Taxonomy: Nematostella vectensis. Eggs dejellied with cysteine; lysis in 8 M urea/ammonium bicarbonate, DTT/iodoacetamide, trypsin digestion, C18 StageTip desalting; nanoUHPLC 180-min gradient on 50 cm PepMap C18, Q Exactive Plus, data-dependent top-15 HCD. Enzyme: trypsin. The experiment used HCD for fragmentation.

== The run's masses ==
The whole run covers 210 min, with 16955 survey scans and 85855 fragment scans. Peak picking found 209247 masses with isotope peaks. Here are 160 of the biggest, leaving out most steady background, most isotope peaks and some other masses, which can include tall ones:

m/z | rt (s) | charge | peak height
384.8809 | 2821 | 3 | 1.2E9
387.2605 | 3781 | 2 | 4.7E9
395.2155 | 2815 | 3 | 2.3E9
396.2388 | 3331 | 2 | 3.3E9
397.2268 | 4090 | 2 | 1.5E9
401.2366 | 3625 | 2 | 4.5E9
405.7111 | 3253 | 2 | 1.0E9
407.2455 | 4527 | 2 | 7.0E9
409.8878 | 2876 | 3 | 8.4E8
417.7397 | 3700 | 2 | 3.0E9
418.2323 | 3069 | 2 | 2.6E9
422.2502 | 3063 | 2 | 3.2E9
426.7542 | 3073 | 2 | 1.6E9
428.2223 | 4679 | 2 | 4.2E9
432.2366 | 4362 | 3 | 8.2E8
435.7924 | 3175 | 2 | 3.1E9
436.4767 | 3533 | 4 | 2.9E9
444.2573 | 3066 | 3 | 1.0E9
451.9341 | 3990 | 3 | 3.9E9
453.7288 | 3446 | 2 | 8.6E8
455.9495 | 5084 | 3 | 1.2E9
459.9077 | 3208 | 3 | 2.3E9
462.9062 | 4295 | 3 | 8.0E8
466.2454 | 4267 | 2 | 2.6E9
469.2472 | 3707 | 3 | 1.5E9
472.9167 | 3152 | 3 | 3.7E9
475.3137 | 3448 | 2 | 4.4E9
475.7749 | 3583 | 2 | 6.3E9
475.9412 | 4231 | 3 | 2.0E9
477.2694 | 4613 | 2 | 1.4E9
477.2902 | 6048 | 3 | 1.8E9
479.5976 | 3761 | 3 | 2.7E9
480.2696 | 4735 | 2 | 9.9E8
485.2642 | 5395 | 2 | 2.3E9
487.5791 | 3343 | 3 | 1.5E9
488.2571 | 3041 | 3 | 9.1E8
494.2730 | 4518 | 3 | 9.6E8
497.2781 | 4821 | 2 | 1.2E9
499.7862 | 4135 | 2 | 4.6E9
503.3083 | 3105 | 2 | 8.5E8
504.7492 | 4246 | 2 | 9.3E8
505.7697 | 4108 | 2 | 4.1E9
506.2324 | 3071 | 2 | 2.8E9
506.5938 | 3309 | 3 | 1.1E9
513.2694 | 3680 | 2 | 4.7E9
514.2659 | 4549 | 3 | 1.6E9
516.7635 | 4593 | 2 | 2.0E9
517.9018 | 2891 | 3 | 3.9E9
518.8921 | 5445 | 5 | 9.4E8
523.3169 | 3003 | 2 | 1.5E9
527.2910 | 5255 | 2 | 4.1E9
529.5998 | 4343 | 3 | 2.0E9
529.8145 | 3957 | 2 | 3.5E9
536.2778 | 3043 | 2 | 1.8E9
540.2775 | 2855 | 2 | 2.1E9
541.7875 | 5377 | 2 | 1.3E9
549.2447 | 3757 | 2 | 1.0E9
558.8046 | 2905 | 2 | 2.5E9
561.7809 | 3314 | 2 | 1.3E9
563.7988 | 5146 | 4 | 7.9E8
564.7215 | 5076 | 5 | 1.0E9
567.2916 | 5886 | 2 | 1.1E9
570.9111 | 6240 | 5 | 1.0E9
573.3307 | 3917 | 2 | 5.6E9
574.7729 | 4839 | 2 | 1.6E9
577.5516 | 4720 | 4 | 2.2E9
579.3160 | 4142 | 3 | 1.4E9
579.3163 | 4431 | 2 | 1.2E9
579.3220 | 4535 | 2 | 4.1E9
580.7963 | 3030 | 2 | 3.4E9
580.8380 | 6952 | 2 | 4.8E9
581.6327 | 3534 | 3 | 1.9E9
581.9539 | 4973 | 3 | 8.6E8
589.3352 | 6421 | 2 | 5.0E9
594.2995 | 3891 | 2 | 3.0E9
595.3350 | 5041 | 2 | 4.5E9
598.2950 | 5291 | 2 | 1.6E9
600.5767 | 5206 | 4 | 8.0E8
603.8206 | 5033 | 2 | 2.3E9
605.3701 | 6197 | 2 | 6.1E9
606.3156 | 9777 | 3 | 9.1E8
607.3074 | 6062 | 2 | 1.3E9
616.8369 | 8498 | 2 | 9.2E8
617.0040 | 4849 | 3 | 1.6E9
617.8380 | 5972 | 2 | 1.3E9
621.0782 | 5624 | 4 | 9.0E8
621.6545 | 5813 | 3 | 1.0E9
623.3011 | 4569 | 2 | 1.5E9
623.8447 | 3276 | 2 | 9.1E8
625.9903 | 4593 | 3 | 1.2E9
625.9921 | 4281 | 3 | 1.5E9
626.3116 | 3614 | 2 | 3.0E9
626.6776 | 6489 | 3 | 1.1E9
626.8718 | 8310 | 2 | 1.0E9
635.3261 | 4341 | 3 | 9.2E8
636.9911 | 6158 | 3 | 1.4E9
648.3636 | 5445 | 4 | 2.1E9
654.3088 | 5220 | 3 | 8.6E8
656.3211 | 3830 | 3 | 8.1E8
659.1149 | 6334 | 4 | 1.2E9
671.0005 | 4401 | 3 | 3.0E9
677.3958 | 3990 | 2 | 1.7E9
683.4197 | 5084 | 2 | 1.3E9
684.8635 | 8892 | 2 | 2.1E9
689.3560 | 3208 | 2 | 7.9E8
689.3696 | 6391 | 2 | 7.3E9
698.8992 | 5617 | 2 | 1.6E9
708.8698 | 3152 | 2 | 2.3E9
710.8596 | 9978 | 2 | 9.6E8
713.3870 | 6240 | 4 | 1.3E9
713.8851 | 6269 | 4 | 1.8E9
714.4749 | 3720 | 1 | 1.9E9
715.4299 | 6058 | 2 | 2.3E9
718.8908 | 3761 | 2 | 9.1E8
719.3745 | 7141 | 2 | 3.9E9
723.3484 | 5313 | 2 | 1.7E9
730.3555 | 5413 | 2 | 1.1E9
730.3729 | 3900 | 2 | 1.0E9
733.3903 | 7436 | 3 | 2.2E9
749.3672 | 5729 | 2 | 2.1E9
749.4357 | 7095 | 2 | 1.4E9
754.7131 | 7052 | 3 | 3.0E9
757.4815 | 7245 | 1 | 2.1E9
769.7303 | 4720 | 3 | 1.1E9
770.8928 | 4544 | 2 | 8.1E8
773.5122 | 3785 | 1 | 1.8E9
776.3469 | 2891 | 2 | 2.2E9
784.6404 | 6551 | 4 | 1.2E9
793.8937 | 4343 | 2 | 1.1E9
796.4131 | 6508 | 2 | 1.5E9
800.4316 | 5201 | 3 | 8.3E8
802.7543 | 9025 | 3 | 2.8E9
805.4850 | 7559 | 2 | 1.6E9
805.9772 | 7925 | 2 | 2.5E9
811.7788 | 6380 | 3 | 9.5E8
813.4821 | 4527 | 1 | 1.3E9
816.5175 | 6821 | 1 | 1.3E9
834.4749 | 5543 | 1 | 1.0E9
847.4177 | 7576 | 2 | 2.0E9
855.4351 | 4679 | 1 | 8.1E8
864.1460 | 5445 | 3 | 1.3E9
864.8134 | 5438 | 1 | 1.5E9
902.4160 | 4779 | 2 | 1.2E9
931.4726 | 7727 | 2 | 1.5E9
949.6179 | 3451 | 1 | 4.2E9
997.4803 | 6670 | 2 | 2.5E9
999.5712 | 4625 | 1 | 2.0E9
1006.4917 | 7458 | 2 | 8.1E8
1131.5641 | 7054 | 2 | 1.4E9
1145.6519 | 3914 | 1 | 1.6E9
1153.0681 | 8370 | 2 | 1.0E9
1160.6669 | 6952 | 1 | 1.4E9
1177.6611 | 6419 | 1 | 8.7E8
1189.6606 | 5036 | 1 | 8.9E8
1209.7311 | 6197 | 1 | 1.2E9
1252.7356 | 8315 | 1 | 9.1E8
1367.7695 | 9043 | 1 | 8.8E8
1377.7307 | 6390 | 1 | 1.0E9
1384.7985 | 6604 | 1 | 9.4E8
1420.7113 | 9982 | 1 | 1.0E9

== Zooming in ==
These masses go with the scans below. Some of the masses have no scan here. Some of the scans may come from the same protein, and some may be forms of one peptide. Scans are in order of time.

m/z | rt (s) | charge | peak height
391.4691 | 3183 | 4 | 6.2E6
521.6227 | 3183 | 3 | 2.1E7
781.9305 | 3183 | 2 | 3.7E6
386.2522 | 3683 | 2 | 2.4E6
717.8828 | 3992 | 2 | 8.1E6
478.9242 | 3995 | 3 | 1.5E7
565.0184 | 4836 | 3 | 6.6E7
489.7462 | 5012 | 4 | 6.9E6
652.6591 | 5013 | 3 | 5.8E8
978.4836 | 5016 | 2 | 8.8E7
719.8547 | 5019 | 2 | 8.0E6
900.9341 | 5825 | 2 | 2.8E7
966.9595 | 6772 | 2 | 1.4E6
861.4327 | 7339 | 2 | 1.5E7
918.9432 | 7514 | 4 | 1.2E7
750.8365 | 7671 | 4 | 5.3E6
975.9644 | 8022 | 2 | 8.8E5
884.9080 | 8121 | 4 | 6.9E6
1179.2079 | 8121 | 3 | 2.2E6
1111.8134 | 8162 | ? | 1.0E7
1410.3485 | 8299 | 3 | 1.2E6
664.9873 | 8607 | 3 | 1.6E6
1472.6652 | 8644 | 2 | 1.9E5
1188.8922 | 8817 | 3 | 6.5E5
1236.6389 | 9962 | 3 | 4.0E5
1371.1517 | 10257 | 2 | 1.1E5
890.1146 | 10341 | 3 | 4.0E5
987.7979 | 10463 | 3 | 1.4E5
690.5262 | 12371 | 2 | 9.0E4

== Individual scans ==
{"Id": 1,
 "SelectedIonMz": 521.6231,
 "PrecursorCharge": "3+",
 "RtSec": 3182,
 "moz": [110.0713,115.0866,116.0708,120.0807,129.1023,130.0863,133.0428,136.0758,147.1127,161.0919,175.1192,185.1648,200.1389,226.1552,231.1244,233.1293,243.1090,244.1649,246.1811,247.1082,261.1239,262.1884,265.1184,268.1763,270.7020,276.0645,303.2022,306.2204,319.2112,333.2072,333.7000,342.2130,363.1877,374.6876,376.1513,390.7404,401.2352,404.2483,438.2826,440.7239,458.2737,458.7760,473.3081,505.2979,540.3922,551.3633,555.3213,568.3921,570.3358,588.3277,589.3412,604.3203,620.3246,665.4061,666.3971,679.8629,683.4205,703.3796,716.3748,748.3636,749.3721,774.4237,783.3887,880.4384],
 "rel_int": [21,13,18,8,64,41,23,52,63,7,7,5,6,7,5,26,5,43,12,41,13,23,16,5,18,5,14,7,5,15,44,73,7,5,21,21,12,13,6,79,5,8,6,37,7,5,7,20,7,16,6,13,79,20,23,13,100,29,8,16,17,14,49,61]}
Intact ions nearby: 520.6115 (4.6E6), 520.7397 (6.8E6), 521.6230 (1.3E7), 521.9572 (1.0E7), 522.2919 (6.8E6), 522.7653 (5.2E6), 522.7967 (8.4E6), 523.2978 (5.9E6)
Candidate peptides:
- KRLGLDPYDTTGVK: 99%
From: Uncharacterized protein (NEMVEDRAFT_v1g208016, A7S7J3)
Assignments:
mz,ion
683.42,b6+
620.32,y6+
440.72,y8++
342.21,b6++
129.10,y1-H2O+
147.11,y1+
880.44,y8+
136.08,imm Y
783.39,y7+
333.70,b6-NH3++
130.09,y1-NH3+
505.30,y5+
233.13,internal PY-CO
666.40,b6-NH3+
390.74,b7++
376.15,internal DPY
665.41,b6-H2O+
568.39,b5+
333.21,b6-H2O++
303.20,y3+
404.25,y4+
261.12,internal PY
246.18,y2+
438.28,b4-NH3+
551.36,b5-NH3+
268.18,b2-NH3+

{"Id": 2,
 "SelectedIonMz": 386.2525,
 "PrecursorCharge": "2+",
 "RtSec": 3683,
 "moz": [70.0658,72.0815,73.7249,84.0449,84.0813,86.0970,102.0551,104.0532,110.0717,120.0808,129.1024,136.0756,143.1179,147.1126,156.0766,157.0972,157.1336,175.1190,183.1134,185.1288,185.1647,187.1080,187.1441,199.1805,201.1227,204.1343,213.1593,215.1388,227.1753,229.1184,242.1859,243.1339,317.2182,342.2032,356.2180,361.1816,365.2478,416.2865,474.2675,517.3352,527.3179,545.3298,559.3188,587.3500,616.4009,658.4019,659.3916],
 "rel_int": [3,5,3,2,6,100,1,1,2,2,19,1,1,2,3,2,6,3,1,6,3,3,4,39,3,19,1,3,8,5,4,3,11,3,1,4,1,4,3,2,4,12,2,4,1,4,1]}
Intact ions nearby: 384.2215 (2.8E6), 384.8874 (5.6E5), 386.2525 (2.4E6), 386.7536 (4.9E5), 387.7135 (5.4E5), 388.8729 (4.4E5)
Candidate peptides:
- LIEVLGK: 99%
From: Fringe-like glycosyltransferase domain-containing protein (NEMVEDRAFT_v1g206765, A7S4P9)
Assignments:
mz,ion
86.10,imm L/I
199.18,a2+
204.13,y2+
129.10,y1-H2O+
545.33,y5+
317.22,y3+
227.18,b2+
84.08,imm K-NH3
229.12,internal EV
72.08,imm V
527.32,y5-H2O+
416.29,y4+
215.14,internal IE-CO
187.11,y2-NH3+
185.16,internal VL-CO
243.13,internal IE
201.12,internal EV-CO
342.20,internal IEV
147.11,y1+
84.04,imm E-H2O
213.16,internal VL
102.06,imm E
356.22,b3+

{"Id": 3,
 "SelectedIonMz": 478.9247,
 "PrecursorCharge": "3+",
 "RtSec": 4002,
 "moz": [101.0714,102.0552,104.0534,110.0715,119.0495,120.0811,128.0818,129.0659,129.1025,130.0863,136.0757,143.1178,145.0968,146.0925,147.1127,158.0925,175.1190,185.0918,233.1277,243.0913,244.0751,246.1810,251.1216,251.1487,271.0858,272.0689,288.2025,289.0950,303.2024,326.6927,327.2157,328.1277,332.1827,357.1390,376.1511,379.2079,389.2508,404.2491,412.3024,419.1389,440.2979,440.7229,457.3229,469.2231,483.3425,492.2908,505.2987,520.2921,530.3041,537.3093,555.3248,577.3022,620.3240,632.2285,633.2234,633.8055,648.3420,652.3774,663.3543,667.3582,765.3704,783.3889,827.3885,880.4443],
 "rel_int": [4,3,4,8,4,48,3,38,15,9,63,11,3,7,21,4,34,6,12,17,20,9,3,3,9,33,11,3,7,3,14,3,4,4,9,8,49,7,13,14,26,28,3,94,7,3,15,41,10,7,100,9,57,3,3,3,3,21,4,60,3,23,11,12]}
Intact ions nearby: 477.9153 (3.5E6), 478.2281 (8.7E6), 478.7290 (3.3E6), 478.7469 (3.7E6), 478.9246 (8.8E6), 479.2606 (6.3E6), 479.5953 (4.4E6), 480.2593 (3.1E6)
Compared with scan 1, the neutral mass is about 128.10 Da lighter. The peaks in common include scan 1's y2+, y3+, y4+, y5+, y6+, y7+, y8+ and y8++. Moved by the same mass, divided by the ion's charge: that scan's b5+ to 440.30 (b4+ here), b6+ to 555.32 (b5+ here), b7++ to 326.69 (b6++ here).
Candidate peptides:
- RLGLDPYDTTGVK: 99%
From: Uncharacterized protein (NEMVEDRAFT_v1g208016, A7S7J3)
Assignments:
mz,ion
555.32,b5+
136.08,imm Y
620.32,y6+
440.72,y8++
440.30,b4+
783.39,y7+
652.38,b6+
147.11,y1+
129.10,y1-H2O+
505.30,y5+
327.22,b3+
412.30,a4+
880.44,y8+
130.09,y1-NH3+
246.18,y2+
376.15,internal DPY
303.20,y3+
404.25,y4+
537.31,b5-H2O+
326.69,b6++
765.37,y7-H2O+

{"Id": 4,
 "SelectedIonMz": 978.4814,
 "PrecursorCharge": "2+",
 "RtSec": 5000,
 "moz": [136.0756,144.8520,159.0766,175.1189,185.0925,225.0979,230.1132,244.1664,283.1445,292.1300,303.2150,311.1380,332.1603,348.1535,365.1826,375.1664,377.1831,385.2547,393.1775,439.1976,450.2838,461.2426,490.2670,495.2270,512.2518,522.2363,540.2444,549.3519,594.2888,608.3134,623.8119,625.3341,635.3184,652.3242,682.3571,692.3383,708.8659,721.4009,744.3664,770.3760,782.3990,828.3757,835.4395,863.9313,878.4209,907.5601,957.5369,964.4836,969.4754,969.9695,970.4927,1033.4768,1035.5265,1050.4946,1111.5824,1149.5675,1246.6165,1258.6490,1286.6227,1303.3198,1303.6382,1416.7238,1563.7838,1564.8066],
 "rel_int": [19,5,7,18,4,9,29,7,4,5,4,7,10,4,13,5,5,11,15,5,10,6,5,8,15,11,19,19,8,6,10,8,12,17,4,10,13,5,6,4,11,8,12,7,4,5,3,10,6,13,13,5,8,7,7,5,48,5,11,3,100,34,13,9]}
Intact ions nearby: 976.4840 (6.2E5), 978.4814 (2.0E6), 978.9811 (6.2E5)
Candidate peptides:
- TGAYFLGPNAENGN(deam)VFKR: 95%
From: Uncharacterized protein (NEMVEDRAFT_v1g208016, A7S7J3)
Assignments:
mz,ion
1303.64,y12+
1246.62,y11+
1416.72,y13+
230.11,b3+
136.08,imm Y
540.24,b5+
549.35,y4+
175.12,y1+
652.32,y12++
512.25,a5+
393.18,b4+
708.87,y13++
1563.78,y14+
365.18,a4+
969.97,precursor-NH3++
835.44,y7+
635.32,b6-H2O+
522.24,b5-H2O+
782.40,y14++
1286.62,y12-NH3+
623.81,y11++
450.28,y3+
964.48,y8+
692.34,b7-H2O+
1035.53,y9+
311.14,internal YF
159.08,b2+
863.93,y15++
969.48,precursor-H2O++
721.40,y6+
292.13,internal GAY
439.20,internal GAYF
375.17,b4-H2O+
1149.57,y10+
490.27,internal N(deam)VFK
283.14,internal YF-CO
303.22,y2+

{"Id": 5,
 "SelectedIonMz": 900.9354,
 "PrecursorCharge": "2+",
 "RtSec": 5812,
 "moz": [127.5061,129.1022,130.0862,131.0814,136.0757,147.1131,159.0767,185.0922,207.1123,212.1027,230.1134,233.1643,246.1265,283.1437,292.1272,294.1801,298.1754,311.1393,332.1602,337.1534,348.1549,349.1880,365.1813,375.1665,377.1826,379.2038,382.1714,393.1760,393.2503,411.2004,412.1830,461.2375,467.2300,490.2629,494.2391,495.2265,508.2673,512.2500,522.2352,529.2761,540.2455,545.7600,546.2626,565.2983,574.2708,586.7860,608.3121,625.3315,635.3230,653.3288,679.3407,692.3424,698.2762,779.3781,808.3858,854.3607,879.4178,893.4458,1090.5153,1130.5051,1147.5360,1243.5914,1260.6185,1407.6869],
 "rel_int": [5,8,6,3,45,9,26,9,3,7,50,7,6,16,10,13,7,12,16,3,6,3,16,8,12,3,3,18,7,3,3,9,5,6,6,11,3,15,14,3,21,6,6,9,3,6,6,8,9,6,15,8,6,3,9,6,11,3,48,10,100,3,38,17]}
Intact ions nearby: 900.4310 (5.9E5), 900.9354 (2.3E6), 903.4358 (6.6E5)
Candidate peptides:
- TGAYFLGPNAENGN(deam)VFK as its M+1 isotope: 85%
- TGAYFLGPNAEN(deam)GNVFK as its M+1 isotope: 5%
From: Uncharacterized protein (NEMVEDRAFT_v1g208016, A7S7J3)
Assignments, taking the likeliest candidate:
mz,ion
1147.54,y11+
230.11,b3+
1090.52,y10+
136.08,imm Y
1260.62,y12+
159.08,b2+
540.25,b5+
393.18,b4+
1407.69,y13+
365.18,a4+
283.14,internal YF-CO
512.25,a5+
679.34,y6+
522.24,b5-H2O+
294.18,y2+
311.14,internal YF
879.42,y8+
1130.51,y11-NH3+
292.13,internal GAY
808.39,y7+
635.32,b6-H2O+
147.11,y1+
565.30,y5+
375.17,b4-H2O+
129.10,y1-H2O+
625.33,a6+
692.34,b7-H2O+
212.10,b3-H2O+
393.25,y3+
130.09,y1-NH3+
546.26,y10++ isotope
545.76,y10++
653.33,b6+
490.26,y4-H2O+
412.18,internal PNAE
1243.59,y12-NH3+
131.08,a2+
574.27,y11++

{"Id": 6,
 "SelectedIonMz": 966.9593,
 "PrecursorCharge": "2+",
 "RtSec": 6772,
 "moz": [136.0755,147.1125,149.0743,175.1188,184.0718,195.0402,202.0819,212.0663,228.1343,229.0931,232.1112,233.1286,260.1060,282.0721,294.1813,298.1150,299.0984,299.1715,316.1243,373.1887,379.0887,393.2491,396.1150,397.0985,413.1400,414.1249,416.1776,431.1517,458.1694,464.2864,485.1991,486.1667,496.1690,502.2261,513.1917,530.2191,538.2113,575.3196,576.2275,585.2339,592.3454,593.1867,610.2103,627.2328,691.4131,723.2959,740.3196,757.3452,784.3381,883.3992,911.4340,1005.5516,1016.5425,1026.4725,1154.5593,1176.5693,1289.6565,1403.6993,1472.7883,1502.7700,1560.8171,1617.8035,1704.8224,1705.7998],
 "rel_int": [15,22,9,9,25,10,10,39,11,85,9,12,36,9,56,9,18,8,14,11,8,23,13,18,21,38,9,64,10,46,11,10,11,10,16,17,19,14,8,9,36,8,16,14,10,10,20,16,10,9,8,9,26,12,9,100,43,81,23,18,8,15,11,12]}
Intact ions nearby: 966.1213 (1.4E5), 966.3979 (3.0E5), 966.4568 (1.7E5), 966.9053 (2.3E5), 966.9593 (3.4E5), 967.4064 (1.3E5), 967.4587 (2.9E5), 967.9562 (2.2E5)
Candidate peptides:
- NNSDVNLC(cam)N(-nh3)DLVQAVFK: 70%
From: Uncharacterized protein (NEMVEDRAFT_v1g208016, A7S7J3), if the peptide is right
Assignments:
mz,ion
1176.57,y10+
229.09,b2+
1403.70,y12+
431.15,b4+
294.18,y2+
464.29,y4+
1289.66,y11+
212.07,b2-NH3+
414.12,b4-NH3+
592.35,y5+
1016.54,y9+
184.07,internal NS-H2O
393.25,y3+
147.11,y1+
413.14,b4-H2O+
740.32,b7-NH3+
299.10,b3-NH3+
1502.77,y13+
530.22,b5+
513.19,b5-NH3+
757.35,b7+
1617.80,y14+
575.32,y5-NH3+
627.23,b6-NH3+
316.12,b3+
228.13,internal NL
1704.82,y15+
202.08,internal NS
691.41,y6+
502.23,a5+
486.17,internal LC(cam)N(-nh3)D
416.18,internal NSDV
298.12,b3-H2O+
299.17,internal VQA

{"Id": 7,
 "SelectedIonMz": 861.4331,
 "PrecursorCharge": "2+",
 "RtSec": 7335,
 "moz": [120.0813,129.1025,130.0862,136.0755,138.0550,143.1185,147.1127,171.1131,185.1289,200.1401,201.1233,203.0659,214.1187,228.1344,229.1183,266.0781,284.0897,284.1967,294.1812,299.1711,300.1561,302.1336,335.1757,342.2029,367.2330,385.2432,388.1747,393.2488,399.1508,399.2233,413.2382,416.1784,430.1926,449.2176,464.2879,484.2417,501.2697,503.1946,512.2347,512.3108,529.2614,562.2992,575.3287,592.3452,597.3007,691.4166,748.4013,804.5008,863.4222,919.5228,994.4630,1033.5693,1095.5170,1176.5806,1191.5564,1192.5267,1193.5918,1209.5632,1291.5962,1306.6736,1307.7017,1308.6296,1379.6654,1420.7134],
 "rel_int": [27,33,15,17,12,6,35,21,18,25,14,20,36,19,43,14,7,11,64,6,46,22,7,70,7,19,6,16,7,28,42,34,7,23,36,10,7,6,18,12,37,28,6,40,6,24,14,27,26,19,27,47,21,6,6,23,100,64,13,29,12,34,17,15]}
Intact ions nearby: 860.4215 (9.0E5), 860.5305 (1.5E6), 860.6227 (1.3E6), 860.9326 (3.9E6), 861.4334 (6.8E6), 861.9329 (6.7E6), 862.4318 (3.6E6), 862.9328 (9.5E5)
Candidate peptides:
- SDVNLC(cam)NDLVQAVFK: 99%
From: Uncharacterized protein (NEMVEDRAFT_v1g208016, A7S7J3)
Assignments:
mz,ion
1193.59,y10+
294.18,y2+
1033.57,y9+
229.12,internal DL
592.35,y5+
529.26,b5+
214.12,internal VN
464.29,y4+
147.11,y1+
416.18,b4+
129.10,y1-H2O+
1306.67,y11+
804.50,y7+
120.08,imm F
200.14,internal NL-CO
691.42,y6+
302.13,b3+
171.11,internal AV
203.07,b2+
919.52,y8+
228.13,internal NL
512.23,b5-NH3+
393.25,y3+
1420.71,y12+
130.09,y1-NH3+
201.12,internal DL-CO
399.15,b4-NH3+
501.27,a5+
597.30,y10++
143.12,internal AV-CO
1176.58,y10-NH3+
299.17,internal VQA
503.19,internal LC(cam)ND

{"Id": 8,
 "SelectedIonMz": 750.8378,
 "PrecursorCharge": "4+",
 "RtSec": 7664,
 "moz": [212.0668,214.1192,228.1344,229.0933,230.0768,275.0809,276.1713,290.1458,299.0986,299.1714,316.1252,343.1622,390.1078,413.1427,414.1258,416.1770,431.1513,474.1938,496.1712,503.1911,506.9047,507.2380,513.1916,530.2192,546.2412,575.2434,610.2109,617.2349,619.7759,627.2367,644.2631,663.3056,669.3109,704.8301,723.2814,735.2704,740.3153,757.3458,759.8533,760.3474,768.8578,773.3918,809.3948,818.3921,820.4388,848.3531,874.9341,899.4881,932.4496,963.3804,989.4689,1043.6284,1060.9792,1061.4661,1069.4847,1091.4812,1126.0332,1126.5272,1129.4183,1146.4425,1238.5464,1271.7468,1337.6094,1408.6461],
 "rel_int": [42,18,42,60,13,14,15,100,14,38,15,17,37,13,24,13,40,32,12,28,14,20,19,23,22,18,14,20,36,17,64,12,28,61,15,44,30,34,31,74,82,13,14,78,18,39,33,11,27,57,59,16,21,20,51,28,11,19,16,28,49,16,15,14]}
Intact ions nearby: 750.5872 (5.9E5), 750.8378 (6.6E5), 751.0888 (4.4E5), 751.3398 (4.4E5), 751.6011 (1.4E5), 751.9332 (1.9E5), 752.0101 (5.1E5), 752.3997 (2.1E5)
Candidate peptides:
- NNSDVNLC(cam)NDLVQAVFK(cm)DLC(cam)MSDDR: 30%
From: Uncharacterized protein (NEMVEDRAFT_v1g208016, A7S7J3), if the peptide is right
Assignments:
mz,ion
290.15,y2+
644.26,b6+
229.09,b2+
212.07,b2-NH3+
431.15,b4+
299.17,internal VQA
390.11,internal C(cam)ND
757.35,b7+
474.19,y4-H2O+
740.32,b7-NH3+
503.19,internal LC(cam)ND
1146.44,b10+
414.13,b4-NH3+
530.22,b5+
513.19,b5-NH3+
343.16,internal NDL
627.24,b6-NH3+
1129.42,b10-NH3+
316.13,b3+
299.10,b3-NH3+
413.14,b4-H2O+
416.18,internal NSDV

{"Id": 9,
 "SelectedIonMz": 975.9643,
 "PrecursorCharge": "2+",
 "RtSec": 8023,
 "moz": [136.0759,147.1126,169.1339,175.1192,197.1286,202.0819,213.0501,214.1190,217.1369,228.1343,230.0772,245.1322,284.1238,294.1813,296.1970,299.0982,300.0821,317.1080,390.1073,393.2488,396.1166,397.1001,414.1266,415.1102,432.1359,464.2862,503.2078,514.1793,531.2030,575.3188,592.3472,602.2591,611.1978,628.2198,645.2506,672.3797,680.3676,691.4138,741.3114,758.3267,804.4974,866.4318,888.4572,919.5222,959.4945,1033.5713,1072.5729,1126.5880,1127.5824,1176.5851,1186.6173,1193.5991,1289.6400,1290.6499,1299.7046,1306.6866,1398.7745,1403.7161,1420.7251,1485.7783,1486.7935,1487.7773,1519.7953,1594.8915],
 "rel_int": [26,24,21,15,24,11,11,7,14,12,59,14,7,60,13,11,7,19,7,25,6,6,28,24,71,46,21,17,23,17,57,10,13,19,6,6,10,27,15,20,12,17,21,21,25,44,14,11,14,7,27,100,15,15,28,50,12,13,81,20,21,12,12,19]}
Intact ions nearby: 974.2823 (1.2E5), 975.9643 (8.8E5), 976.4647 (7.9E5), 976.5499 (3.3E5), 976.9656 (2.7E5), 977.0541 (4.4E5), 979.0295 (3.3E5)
Compared with scan 7, the neutral mass is about 229.06 Da heavier. The peaks in common include scan 7's y5+, y6+, y7+, y8+, y9+, y10+, y11+ and y12+. Moved by the same mass: that scan's b2+ to 432.14 (b4+ here), b3+ to 531.20 (b5+ here), b4+ to 645.25 (b6+ here), b5+ to 758.33 (b7+ here).
Candidate peptides:
- NN(deam)SDVNLC(cam)NDLVQAVFK: 85%
- N(deam)NSDVNLC(cam)NDLVQAVFK: 10%
The peaks do not settle the modification site.
From: Uncharacterized protein (NEMVEDRAFT_v1g208016, A7S7J3)
Assignments, taking the likeliest candidate:
mz,ion
1193.60,y10+
1420.73,y12+
432.14,b4+
294.18,y2+
230.08,b2+
592.35,y5+
1306.69,y11+
464.29,y4+
1033.57,y9+
414.13,b4-H2O+
691.41,y6+
393.25,y3+
147.11,y1+
415.11,b4-NH3+
531.20,b5+
919.52,y8+
503.21,a5+
758.33,b7+
317.11,b3+
628.22,b6-NH3+
514.18,b5-NH3+
575.32,y5-NH3+
741.31,b7-NH3+
228.13,internal NL
804.50,y7+
1519.80,y13+
202.08,a2+
213.05,b2-NH3+
299.10,b3-H2O+
214.12,internal VN
300.08,b3-NH3+
390.11,internal C(cam)ND
645.25,b6+

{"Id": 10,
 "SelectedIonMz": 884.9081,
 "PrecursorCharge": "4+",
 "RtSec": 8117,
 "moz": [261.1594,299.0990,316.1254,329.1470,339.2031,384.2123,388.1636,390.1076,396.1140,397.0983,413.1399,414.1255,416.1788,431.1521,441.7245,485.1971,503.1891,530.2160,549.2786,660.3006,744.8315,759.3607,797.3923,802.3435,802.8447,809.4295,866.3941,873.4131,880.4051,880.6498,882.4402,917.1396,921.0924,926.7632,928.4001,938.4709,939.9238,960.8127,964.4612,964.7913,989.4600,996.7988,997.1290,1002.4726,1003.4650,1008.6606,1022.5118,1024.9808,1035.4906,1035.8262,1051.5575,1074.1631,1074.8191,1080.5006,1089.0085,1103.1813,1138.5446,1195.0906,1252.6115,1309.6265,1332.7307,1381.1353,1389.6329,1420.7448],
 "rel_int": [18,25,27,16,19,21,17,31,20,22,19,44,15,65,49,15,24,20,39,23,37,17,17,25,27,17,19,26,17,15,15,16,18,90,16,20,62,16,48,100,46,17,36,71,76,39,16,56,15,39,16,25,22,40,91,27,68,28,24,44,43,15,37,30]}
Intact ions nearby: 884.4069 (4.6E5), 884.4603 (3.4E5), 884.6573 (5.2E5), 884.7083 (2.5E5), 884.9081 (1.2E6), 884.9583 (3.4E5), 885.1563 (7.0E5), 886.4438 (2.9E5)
Candidate peptides:
- NNSDVNLC(cam)NDLVQAVFKDLC(cam)MSDDRVSSYR as its M+2 isotope: 95%
From: Uncharacterized protein (NEMVEDRAFT_v1g208016, A7S7J3)
Assignments:
mz,ion
964.79,y24+++ isotope
1089.01,y18++
926.76,y23+++
1002.47,y25+++
1138.54,y19++
431.15,b4+
939.92,y15++
1024.98,y17++
441.72,y7++
964.46,y24+++
989.46,y16++
1309.63,y22++
414.13,b4-NH3+
1080.50,y18-NH3++
1035.83,y26+++ isotope
744.83,y12++
1389.63,y23++
390.11,internal C(cam)ND
1195.09,y20++
802.84,y13++ isotope
316.13,b3+
873.41,y22+++
802.34,y13++
299.10,b3-NH3+
1252.61,y21++
503.19,internal LC(cam)ND
384.21,y6++
530.22,b5+
866.39,y14++
413.14,b4-H2O+
388.16,internal NLC(cam)
759.36,y19+++
329.15,internal DVN
1035.49,y26+++
416.18,internal NSDV
882.44,y7+
1381.14,y23-NH3++

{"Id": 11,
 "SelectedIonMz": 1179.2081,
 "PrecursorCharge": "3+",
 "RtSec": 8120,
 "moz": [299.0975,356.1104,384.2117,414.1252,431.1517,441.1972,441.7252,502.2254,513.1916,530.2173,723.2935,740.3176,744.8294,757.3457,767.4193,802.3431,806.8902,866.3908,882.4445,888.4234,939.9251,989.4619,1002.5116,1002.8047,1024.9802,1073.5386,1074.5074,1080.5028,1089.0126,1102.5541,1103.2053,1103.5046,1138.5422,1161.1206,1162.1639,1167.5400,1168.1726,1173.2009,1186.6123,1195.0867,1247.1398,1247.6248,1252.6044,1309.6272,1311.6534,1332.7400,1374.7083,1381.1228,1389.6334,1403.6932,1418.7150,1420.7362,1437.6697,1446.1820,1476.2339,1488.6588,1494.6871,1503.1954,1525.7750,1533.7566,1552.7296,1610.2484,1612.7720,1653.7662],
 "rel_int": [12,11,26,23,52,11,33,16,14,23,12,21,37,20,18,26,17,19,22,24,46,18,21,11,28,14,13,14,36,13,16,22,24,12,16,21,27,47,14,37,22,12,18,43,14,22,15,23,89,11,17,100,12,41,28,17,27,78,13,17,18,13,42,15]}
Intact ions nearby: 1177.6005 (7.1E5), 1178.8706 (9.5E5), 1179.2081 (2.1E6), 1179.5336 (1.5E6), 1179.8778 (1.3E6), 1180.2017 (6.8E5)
Candidate peptides:
- NNSDVNLC(cam)NDLVQAVFKDLC(cam)MSDDRVSSYR as its M+1 isotope: 99%
From: Uncharacterized protein (NEMVEDRAFT_v1g208016, A7S7J3)
Assignments:
mz,ion
1389.63,y23++
1503.20,y25++
431.15,b4+
1173.20,precursor-NH3+++
939.93,y15++
1309.63,y22++
1446.18,y24++
744.83,y12++
1195.09,y20++
1089.01,y18++
441.73,y7++
1024.98,y17++
1494.69,y25-NH3++
384.21,y6++
802.34,y13++
1138.54,y19++
530.22,b5+
1381.12,y23-NH3++
414.13,b4-NH3+
882.44,y7+
740.32,b7-NH3+
757.35,b7+
866.39,y14++
767.42,y6+
989.46,y16++
1552.73,y26++
1252.60,y21++
1488.66,y12+
502.23,a5+
1653.77,y28++
513.19,b5-NH3+
1610.25,y27++
1437.67,y24-NH3++
299.10,b3-NH3+

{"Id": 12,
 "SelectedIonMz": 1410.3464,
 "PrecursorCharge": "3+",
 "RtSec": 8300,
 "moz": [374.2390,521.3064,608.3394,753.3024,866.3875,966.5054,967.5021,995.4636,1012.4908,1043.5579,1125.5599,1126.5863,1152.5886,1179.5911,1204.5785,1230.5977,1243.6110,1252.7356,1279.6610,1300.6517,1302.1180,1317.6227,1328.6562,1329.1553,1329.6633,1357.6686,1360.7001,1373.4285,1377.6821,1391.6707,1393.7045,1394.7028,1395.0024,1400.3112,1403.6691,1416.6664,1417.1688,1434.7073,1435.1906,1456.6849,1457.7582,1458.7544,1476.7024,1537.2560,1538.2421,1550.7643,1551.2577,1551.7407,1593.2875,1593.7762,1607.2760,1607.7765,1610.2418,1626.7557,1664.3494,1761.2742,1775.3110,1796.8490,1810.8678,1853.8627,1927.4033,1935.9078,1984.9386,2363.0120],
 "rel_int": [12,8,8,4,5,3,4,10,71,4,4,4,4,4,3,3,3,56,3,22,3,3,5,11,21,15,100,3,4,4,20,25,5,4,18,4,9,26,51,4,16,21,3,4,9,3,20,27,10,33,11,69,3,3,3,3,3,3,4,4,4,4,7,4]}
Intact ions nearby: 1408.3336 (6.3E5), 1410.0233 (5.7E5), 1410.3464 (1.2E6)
Candidate peptides:
- ILNRTNEELAQDAEAMEYLREIGPDTMIPC(cam)FSFNLK: 90%
From: Uncharacterized protein (NEMVEDRAFT_v1g208016, A7S7J3)
Assignments:
mz,ion
1012.49,y8+
1551.74,y13-H2O+
1357.67,y11+
374.24,y3+
995.46,y8-NH3+
1417.17,y24++ isotope
608.34,y5+
521.31,y4+
1416.67,y24++
1125.56,y9+
753.30,internal PC(cam)FSFN
1935.91,y33-H2O++
1302.12,b22++
1626.76,y14+

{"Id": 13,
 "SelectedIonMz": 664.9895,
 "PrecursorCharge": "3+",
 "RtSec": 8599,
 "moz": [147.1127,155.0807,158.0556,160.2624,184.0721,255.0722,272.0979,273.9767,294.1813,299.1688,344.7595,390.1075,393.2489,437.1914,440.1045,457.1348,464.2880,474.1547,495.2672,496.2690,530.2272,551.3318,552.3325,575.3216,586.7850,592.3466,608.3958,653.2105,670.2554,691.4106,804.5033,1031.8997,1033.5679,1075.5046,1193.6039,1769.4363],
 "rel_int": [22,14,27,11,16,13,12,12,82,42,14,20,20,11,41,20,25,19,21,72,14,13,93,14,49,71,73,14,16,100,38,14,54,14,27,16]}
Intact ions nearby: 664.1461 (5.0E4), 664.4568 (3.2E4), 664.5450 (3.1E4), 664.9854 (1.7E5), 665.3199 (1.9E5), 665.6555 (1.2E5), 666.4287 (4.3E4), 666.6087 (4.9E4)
Against scan 9, the neutral mass is about 42.03 Da heavier. Recurring here: scan 9's y2+, y3+, y4+, y5+, y6+, y7+, y9+ and y10+.
Candidate peptides:
- (carb)-NNSDVNLC(cam)NDLVQAVFK: 80%
From: Uncharacterized protein (NEMVEDRAFT_v1g208016, A7S7J3), if the peptide is right
Assignments:
mz,ion
691.41,y6+
294.18,y2+
592.35,y5+
1033.57,y9+
299.17,internal VQA
804.50,y7+
1193.60,y10+
158.06,b1+
464.29,y4+
147.11,y1+
390.11,internal C(cam)ND
457.13,b4-NH3+
393.25,y3+
474.15,b4+
575.32,y5-NH3+
255.07,b2-NH3+
272.10,b2+

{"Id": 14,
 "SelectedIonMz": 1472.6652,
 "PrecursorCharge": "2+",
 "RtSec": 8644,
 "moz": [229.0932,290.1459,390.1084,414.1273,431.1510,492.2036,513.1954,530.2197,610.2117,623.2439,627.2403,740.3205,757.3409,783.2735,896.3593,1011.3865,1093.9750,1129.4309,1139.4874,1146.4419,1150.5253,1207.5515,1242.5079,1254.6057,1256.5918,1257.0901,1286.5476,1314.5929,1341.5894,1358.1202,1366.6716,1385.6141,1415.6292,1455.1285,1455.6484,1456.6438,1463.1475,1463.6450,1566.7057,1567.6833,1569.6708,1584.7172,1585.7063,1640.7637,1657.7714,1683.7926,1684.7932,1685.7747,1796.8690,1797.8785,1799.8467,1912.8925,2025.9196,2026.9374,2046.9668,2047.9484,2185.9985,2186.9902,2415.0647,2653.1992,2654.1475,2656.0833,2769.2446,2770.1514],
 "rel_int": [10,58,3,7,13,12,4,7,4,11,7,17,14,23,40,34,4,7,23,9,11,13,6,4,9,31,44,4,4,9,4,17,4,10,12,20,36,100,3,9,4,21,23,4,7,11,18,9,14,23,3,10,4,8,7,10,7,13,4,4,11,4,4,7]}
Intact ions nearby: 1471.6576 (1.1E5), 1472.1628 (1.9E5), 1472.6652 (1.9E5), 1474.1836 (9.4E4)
Candidate peptides:
- NNSDVNLC(cam)N(deam)DLVQAVFKDLC(cam)MSDDR as its M+1 isotope: 75%
- NNSDVNLC(cam)NDLVQAVFKDLC(cam)MSDDR as its M+2 isotope: 5%
A deamidated peptide is hard to tell from a heavier isotope of the unmodified one.
From: Uncharacterized protein (NEMVEDRAFT_v1g208016, A7S7J3)
Assignments, taking the likeliest candidate:
mz,ion
1463.65,precursor-NH3++
290.15,y2+
1286.55,y10+
896.36,y7+
1463.15,precursor-H2O++
1011.39,y8+
1257.09,y21++
1797.88,y15+ isotope
1139.49,y9+
783.27,y6+
1584.72,y13+
1456.64,y12+
1684.79,y14+ isotope
740.32,b7-NH3+
1385.61,y11+
757.34,b7+
1796.87,y15+
1207.55,y20++
2186.99,y18+
431.15,b4+
492.20,y4+
2654.15,b23+
623.24,y5+
1683.79,y14+
1150.53,y19++
229.09,b2+
2047.95,b18+
1358.12,y23++
1567.68,y13-NH3+
2026.94,y17+
1657.77,b15+
627.24,b6-NH3+
530.22,b5+
414.13,b4-NH3+
1129.43,b10-H2O+
1242.51,b11-H2O+
1314.59,y22++
1341.59,b12-H2O+
1093.98,y18++
513.20,b5-NH3+
1566.71,y13-H2O+

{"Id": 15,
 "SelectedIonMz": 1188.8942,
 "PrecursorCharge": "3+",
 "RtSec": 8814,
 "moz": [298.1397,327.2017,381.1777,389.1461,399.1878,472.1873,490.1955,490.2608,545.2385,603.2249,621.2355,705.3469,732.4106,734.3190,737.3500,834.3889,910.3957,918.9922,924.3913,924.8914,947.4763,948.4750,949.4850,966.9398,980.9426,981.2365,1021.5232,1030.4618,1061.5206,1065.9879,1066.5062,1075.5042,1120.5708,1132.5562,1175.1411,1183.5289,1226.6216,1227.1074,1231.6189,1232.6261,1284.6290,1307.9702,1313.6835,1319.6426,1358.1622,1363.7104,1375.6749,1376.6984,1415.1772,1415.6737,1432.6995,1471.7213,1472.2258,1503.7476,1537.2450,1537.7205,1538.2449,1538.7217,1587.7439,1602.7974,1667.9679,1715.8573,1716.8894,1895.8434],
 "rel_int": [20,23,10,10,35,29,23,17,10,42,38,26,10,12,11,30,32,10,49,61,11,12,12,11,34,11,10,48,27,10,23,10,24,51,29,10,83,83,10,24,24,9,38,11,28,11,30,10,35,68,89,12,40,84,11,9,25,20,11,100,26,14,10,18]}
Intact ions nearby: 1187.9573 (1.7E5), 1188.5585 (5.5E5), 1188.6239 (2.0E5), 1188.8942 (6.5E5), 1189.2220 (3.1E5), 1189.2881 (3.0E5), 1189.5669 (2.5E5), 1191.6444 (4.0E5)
Candidate peptides:
- DLC(cam)TTIDFDPDKAM(ox)GHIVAGGTVANIEAMWAAR as its M+2 isotope: 90%
From: Uncharacterized protein (NEMVEDRAFT_v1g208016, A7S7J3)
Assignments:
mz,ion
1132.56,y10+
834.39,y7+
472.19,b4-H2O+
1061.52,y9+
705.35,y6+
1232.63,y24-H2O++
490.20,b4+
949.49,y8+ 2nd isotope
948.48,y8+ isotope
947.48,y8+
1537.25,y29++
1587.74,y30++
1231.62,y11+
389.15,b3+

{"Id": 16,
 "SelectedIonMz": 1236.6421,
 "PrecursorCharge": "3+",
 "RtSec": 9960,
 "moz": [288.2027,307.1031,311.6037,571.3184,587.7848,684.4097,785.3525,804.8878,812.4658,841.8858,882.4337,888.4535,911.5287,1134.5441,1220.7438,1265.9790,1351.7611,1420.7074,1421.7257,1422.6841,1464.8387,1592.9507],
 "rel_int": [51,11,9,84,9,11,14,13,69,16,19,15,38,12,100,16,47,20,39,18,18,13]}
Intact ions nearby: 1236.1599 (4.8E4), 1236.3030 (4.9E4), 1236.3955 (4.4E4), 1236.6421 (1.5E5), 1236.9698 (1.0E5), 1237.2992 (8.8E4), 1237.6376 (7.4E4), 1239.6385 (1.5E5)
Candidate peptides:
- YLVQQQQSDGSYGDLMSTIQIMPVLVGAIPADLR as its M+1 isotope: 90%
From: Transcobalamin-like C-terminal domain-containing protein (NEMVEDRAFT_v1g241193, A7RWL1)
Assignments:
mz,ion
1220.74,y12+
571.32,y5+
812.47,y8+
288.20,y2+
1351.76,y13+
911.53,y9+
1464.84,y14+
888.45,b7+
1592.95,y15+
684.41,y6+

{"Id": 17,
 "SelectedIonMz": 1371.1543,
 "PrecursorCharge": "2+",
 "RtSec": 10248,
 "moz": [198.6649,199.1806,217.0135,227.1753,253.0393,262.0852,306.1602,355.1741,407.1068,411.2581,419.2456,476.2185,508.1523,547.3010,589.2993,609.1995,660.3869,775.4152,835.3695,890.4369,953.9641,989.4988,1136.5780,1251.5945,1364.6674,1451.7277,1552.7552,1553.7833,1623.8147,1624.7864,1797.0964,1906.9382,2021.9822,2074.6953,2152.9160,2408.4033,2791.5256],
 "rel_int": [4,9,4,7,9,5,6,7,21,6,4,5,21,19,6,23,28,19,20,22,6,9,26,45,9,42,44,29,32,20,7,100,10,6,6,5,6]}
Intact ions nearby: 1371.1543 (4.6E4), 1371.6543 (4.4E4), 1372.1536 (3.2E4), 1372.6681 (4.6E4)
Candidate peptides:
- IITTC(cam)MDPWATSIDFVDDLGAIMR: 99%
From: Uncharacterized protein (NEMVEDRAFT_v1g208016, A7S7J3)
Assignments:
mz,ion
1906.94,y17+
1251.59,y11+
1552.76,y14+
1451.73,y13+
1623.81,y15+
660.39,y6+
1136.58,y10+
890.44,y8+
508.15,internal TC(cam)MD
407.11,internal C(cam)MD
835.37,b7+
547.30,y5+
775.42,y7+
2021.98,y18+
199.18,a2+
1364.67,y12+
989.50,y9+
355.17,internal PWA
227.18,b2+
589.30,b5+
411.26,b4-H2O+
306.16,y2+
953.96,y17++
262.09,internal TC(cam)
476.22,internal ITTC(cam)
419.25,y3+

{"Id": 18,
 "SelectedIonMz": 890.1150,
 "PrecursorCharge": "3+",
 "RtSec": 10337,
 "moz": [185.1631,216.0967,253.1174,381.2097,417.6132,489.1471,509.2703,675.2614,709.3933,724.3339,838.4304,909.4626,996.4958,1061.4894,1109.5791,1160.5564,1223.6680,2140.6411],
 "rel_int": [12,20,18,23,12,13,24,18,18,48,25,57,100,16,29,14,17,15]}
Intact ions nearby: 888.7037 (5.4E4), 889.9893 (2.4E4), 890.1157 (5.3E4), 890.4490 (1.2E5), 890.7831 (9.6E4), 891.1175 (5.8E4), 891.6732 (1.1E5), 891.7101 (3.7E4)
Candidate peptides:
- DGSSGDGVTTALVSQALLSAESIAGSFK: 90%
From: Transcobalamin-like C-terminal domain-containing protein (NEMVEDRAFT_v1g241193, A7RWL1)
Assignments:
mz,ion
996.50,y10+
909.46,y9+
1109.58,y11+
838.43,y8+
509.27,y5+
381.21,y3+
216.10,internal SQ
675.26,b8+
709.39,y7+
1061.49,b12+
1160.56,b13+

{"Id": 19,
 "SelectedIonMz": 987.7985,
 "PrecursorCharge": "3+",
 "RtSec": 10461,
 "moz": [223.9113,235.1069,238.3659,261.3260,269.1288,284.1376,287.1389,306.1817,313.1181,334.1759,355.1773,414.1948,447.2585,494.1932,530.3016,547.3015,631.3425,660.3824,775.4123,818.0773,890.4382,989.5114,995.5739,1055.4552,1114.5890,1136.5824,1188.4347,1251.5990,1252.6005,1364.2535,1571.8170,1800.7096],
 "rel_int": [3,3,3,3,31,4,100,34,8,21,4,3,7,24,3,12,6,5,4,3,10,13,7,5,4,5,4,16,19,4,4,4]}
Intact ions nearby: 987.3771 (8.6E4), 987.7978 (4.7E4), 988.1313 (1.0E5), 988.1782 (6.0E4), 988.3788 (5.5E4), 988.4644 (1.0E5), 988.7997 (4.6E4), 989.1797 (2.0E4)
Candidate peptides:
- (cam)-YIITTC(cam)MDPWATSIDFVDDLGAIMR: 35%
From: Uncharacterized protein (NEMVEDRAFT_v1g208016, A7S7J3), if the peptide is right
Assignments:
mz,ion
306.18,a2+
334.18,b2+
1252.60,y11+ isotope
1251.60,y11+
989.51,y9+
547.30,y5+
890.44,y8+
447.26,b3+
631.34,b5-H2O+
660.38,y6+
1055.46,b8+
1136.58,y10+
775.41,y7+
355.18,internal PWA
530.30,b4-H2O+

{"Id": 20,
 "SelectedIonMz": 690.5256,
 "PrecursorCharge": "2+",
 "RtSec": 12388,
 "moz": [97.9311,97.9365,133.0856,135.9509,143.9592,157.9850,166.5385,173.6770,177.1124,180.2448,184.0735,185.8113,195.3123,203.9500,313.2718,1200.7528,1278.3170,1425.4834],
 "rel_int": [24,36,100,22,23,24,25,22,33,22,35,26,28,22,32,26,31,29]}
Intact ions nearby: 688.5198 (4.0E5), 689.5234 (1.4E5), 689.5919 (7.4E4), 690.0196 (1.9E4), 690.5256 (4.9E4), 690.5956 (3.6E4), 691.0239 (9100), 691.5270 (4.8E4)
Candidate peptides: unidentified

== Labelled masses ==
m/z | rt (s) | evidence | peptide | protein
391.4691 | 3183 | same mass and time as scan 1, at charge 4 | KRLGLDPYDTTGVK | Uncharacterized protein (A7S7J3)
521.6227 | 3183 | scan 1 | KRLGLDPYDTTGVK | Uncharacterized protein (A7S7J3)
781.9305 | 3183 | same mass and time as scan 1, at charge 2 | KRLGLDPYDTTGVK | Uncharacterized protein (A7S7J3)
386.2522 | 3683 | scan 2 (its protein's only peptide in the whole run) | LIEVLGK | Fringe-like glycosyltransferase domain-containing protein (A7S4P9) (rests on one peptide)
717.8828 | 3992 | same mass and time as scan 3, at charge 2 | RLGLDPYDTTGVK | Uncharacterized protein (A7S7J3)
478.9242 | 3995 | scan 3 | RLGLDPYDTTGVK | Uncharacterized protein (A7S7J3)
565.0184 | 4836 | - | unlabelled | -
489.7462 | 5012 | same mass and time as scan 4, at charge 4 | TGAYFLGPNAENGN(deam)VFKR | Uncharacterized protein (A7S7J3)
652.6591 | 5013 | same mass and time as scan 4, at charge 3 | TGAYFLGPNAENGN(deam)VFKR | Uncharacterized protein (A7S7J3)
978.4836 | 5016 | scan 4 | TGAYFLGPNAENGN(deam)VFKR | Uncharacterized protein (A7S7J3)
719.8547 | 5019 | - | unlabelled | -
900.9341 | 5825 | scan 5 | TGAYFLGPNAENGN(deam)VFK as its M+1 isotope | Uncharacterized protein (A7S7J3)
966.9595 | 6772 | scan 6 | NNSDVNLC(cam)N(-nh3)DLVQAVFK (uncertain) | Uncharacterized protein (A7S7J3), if the peptide is right
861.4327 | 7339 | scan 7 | SDVNLC(cam)NDLVQAVFK | Uncharacterized protein (A7S7J3)
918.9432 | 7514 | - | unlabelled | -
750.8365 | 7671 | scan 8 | NNSDVNLC(cam)NDLVQAVFK(cm)DLC(cam)MSDDR (only a guess) | Uncharacterized protein (A7S7J3), if the peptide is right
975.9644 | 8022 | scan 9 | NN(deam)SDVNLC(cam)NDLVQAVFK (site uncertain) | Uncharacterized protein (A7S7J3)
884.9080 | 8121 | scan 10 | NNSDVNLC(cam)NDLVQAVFKDLC(cam)MSDDRVSSYR as its M+2 isotope | Uncharacterized protein (A7S7J3)
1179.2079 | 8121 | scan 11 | NNSDVNLC(cam)NDLVQAVFKDLC(cam)MSDDRVSSYR as its M+1 isotope | Uncharacterized protein (A7S7J3)
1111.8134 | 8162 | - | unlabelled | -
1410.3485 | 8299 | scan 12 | ILNRTNEELAQDAEAMEYLREIGPDTMIPC(cam)FSFNLK | Uncharacterized protein (A7S7J3)
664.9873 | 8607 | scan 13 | (carb)-NNSDVNLC(cam)NDLVQAVFK (uncertain) | Uncharacterized protein (A7S7J3), if the peptide is right
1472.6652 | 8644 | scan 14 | NNSDVNLC(cam)N(deam)DLVQAVFKDLC(cam)MSDDR as its M+1 isotope (uncertain) | Uncharacterized protein (A7S7J3)
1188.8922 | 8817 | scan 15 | DLC(cam)TTIDFDPDKAM(ox)GHIVAGGTVANIEAMWAAR as its M+2 isotope | Uncharacterized protein (A7S7J3)
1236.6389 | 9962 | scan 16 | YLVQQQQSDGSYGDLMSTIQIMPVLVGAIPADLR as its M+1 isotope | Transcobalamin-like C-terminal domain-containing protein (A7RWL1)
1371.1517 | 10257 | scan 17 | IITTC(cam)MDPWATSIDFVDDLGAIMR | Uncharacterized protein (A7S7J3)
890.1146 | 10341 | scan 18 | DGSSGDGVTTALVSQALLSAESIAGSFK | Transcobalamin-like C-terminal domain-containing protein (A7RWL1)
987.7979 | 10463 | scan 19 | (cam)-YIITTC(cam)MDPWATSIDFVDDLGAIMR (only a guess) | Uncharacterized protein (A7S7J3), if the peptide is right
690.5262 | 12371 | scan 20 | unlabelled | -

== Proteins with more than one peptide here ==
- Scans 1, 3, 4, 5, 7, 9, 10, 11, 12, 14, 15 and 17: 11 peptides of Uncharacterized protein (NEMVEDRAFT_v1g208016, A7S7J3). These scans cover residues 24-41, 149-181, 554-619, 643-656 and 658-681 of its 696 residues. Scans 6, 8, 13 and 19 may belong here too.
- Scans 16 and 18: 2 peptides of Transcobalamin-like C-terminal domain-containing protein (NEMVEDRAFT_v1g241193, A7RWL1). These scans cover residues 233-260 and 270-303 of its 427 residues.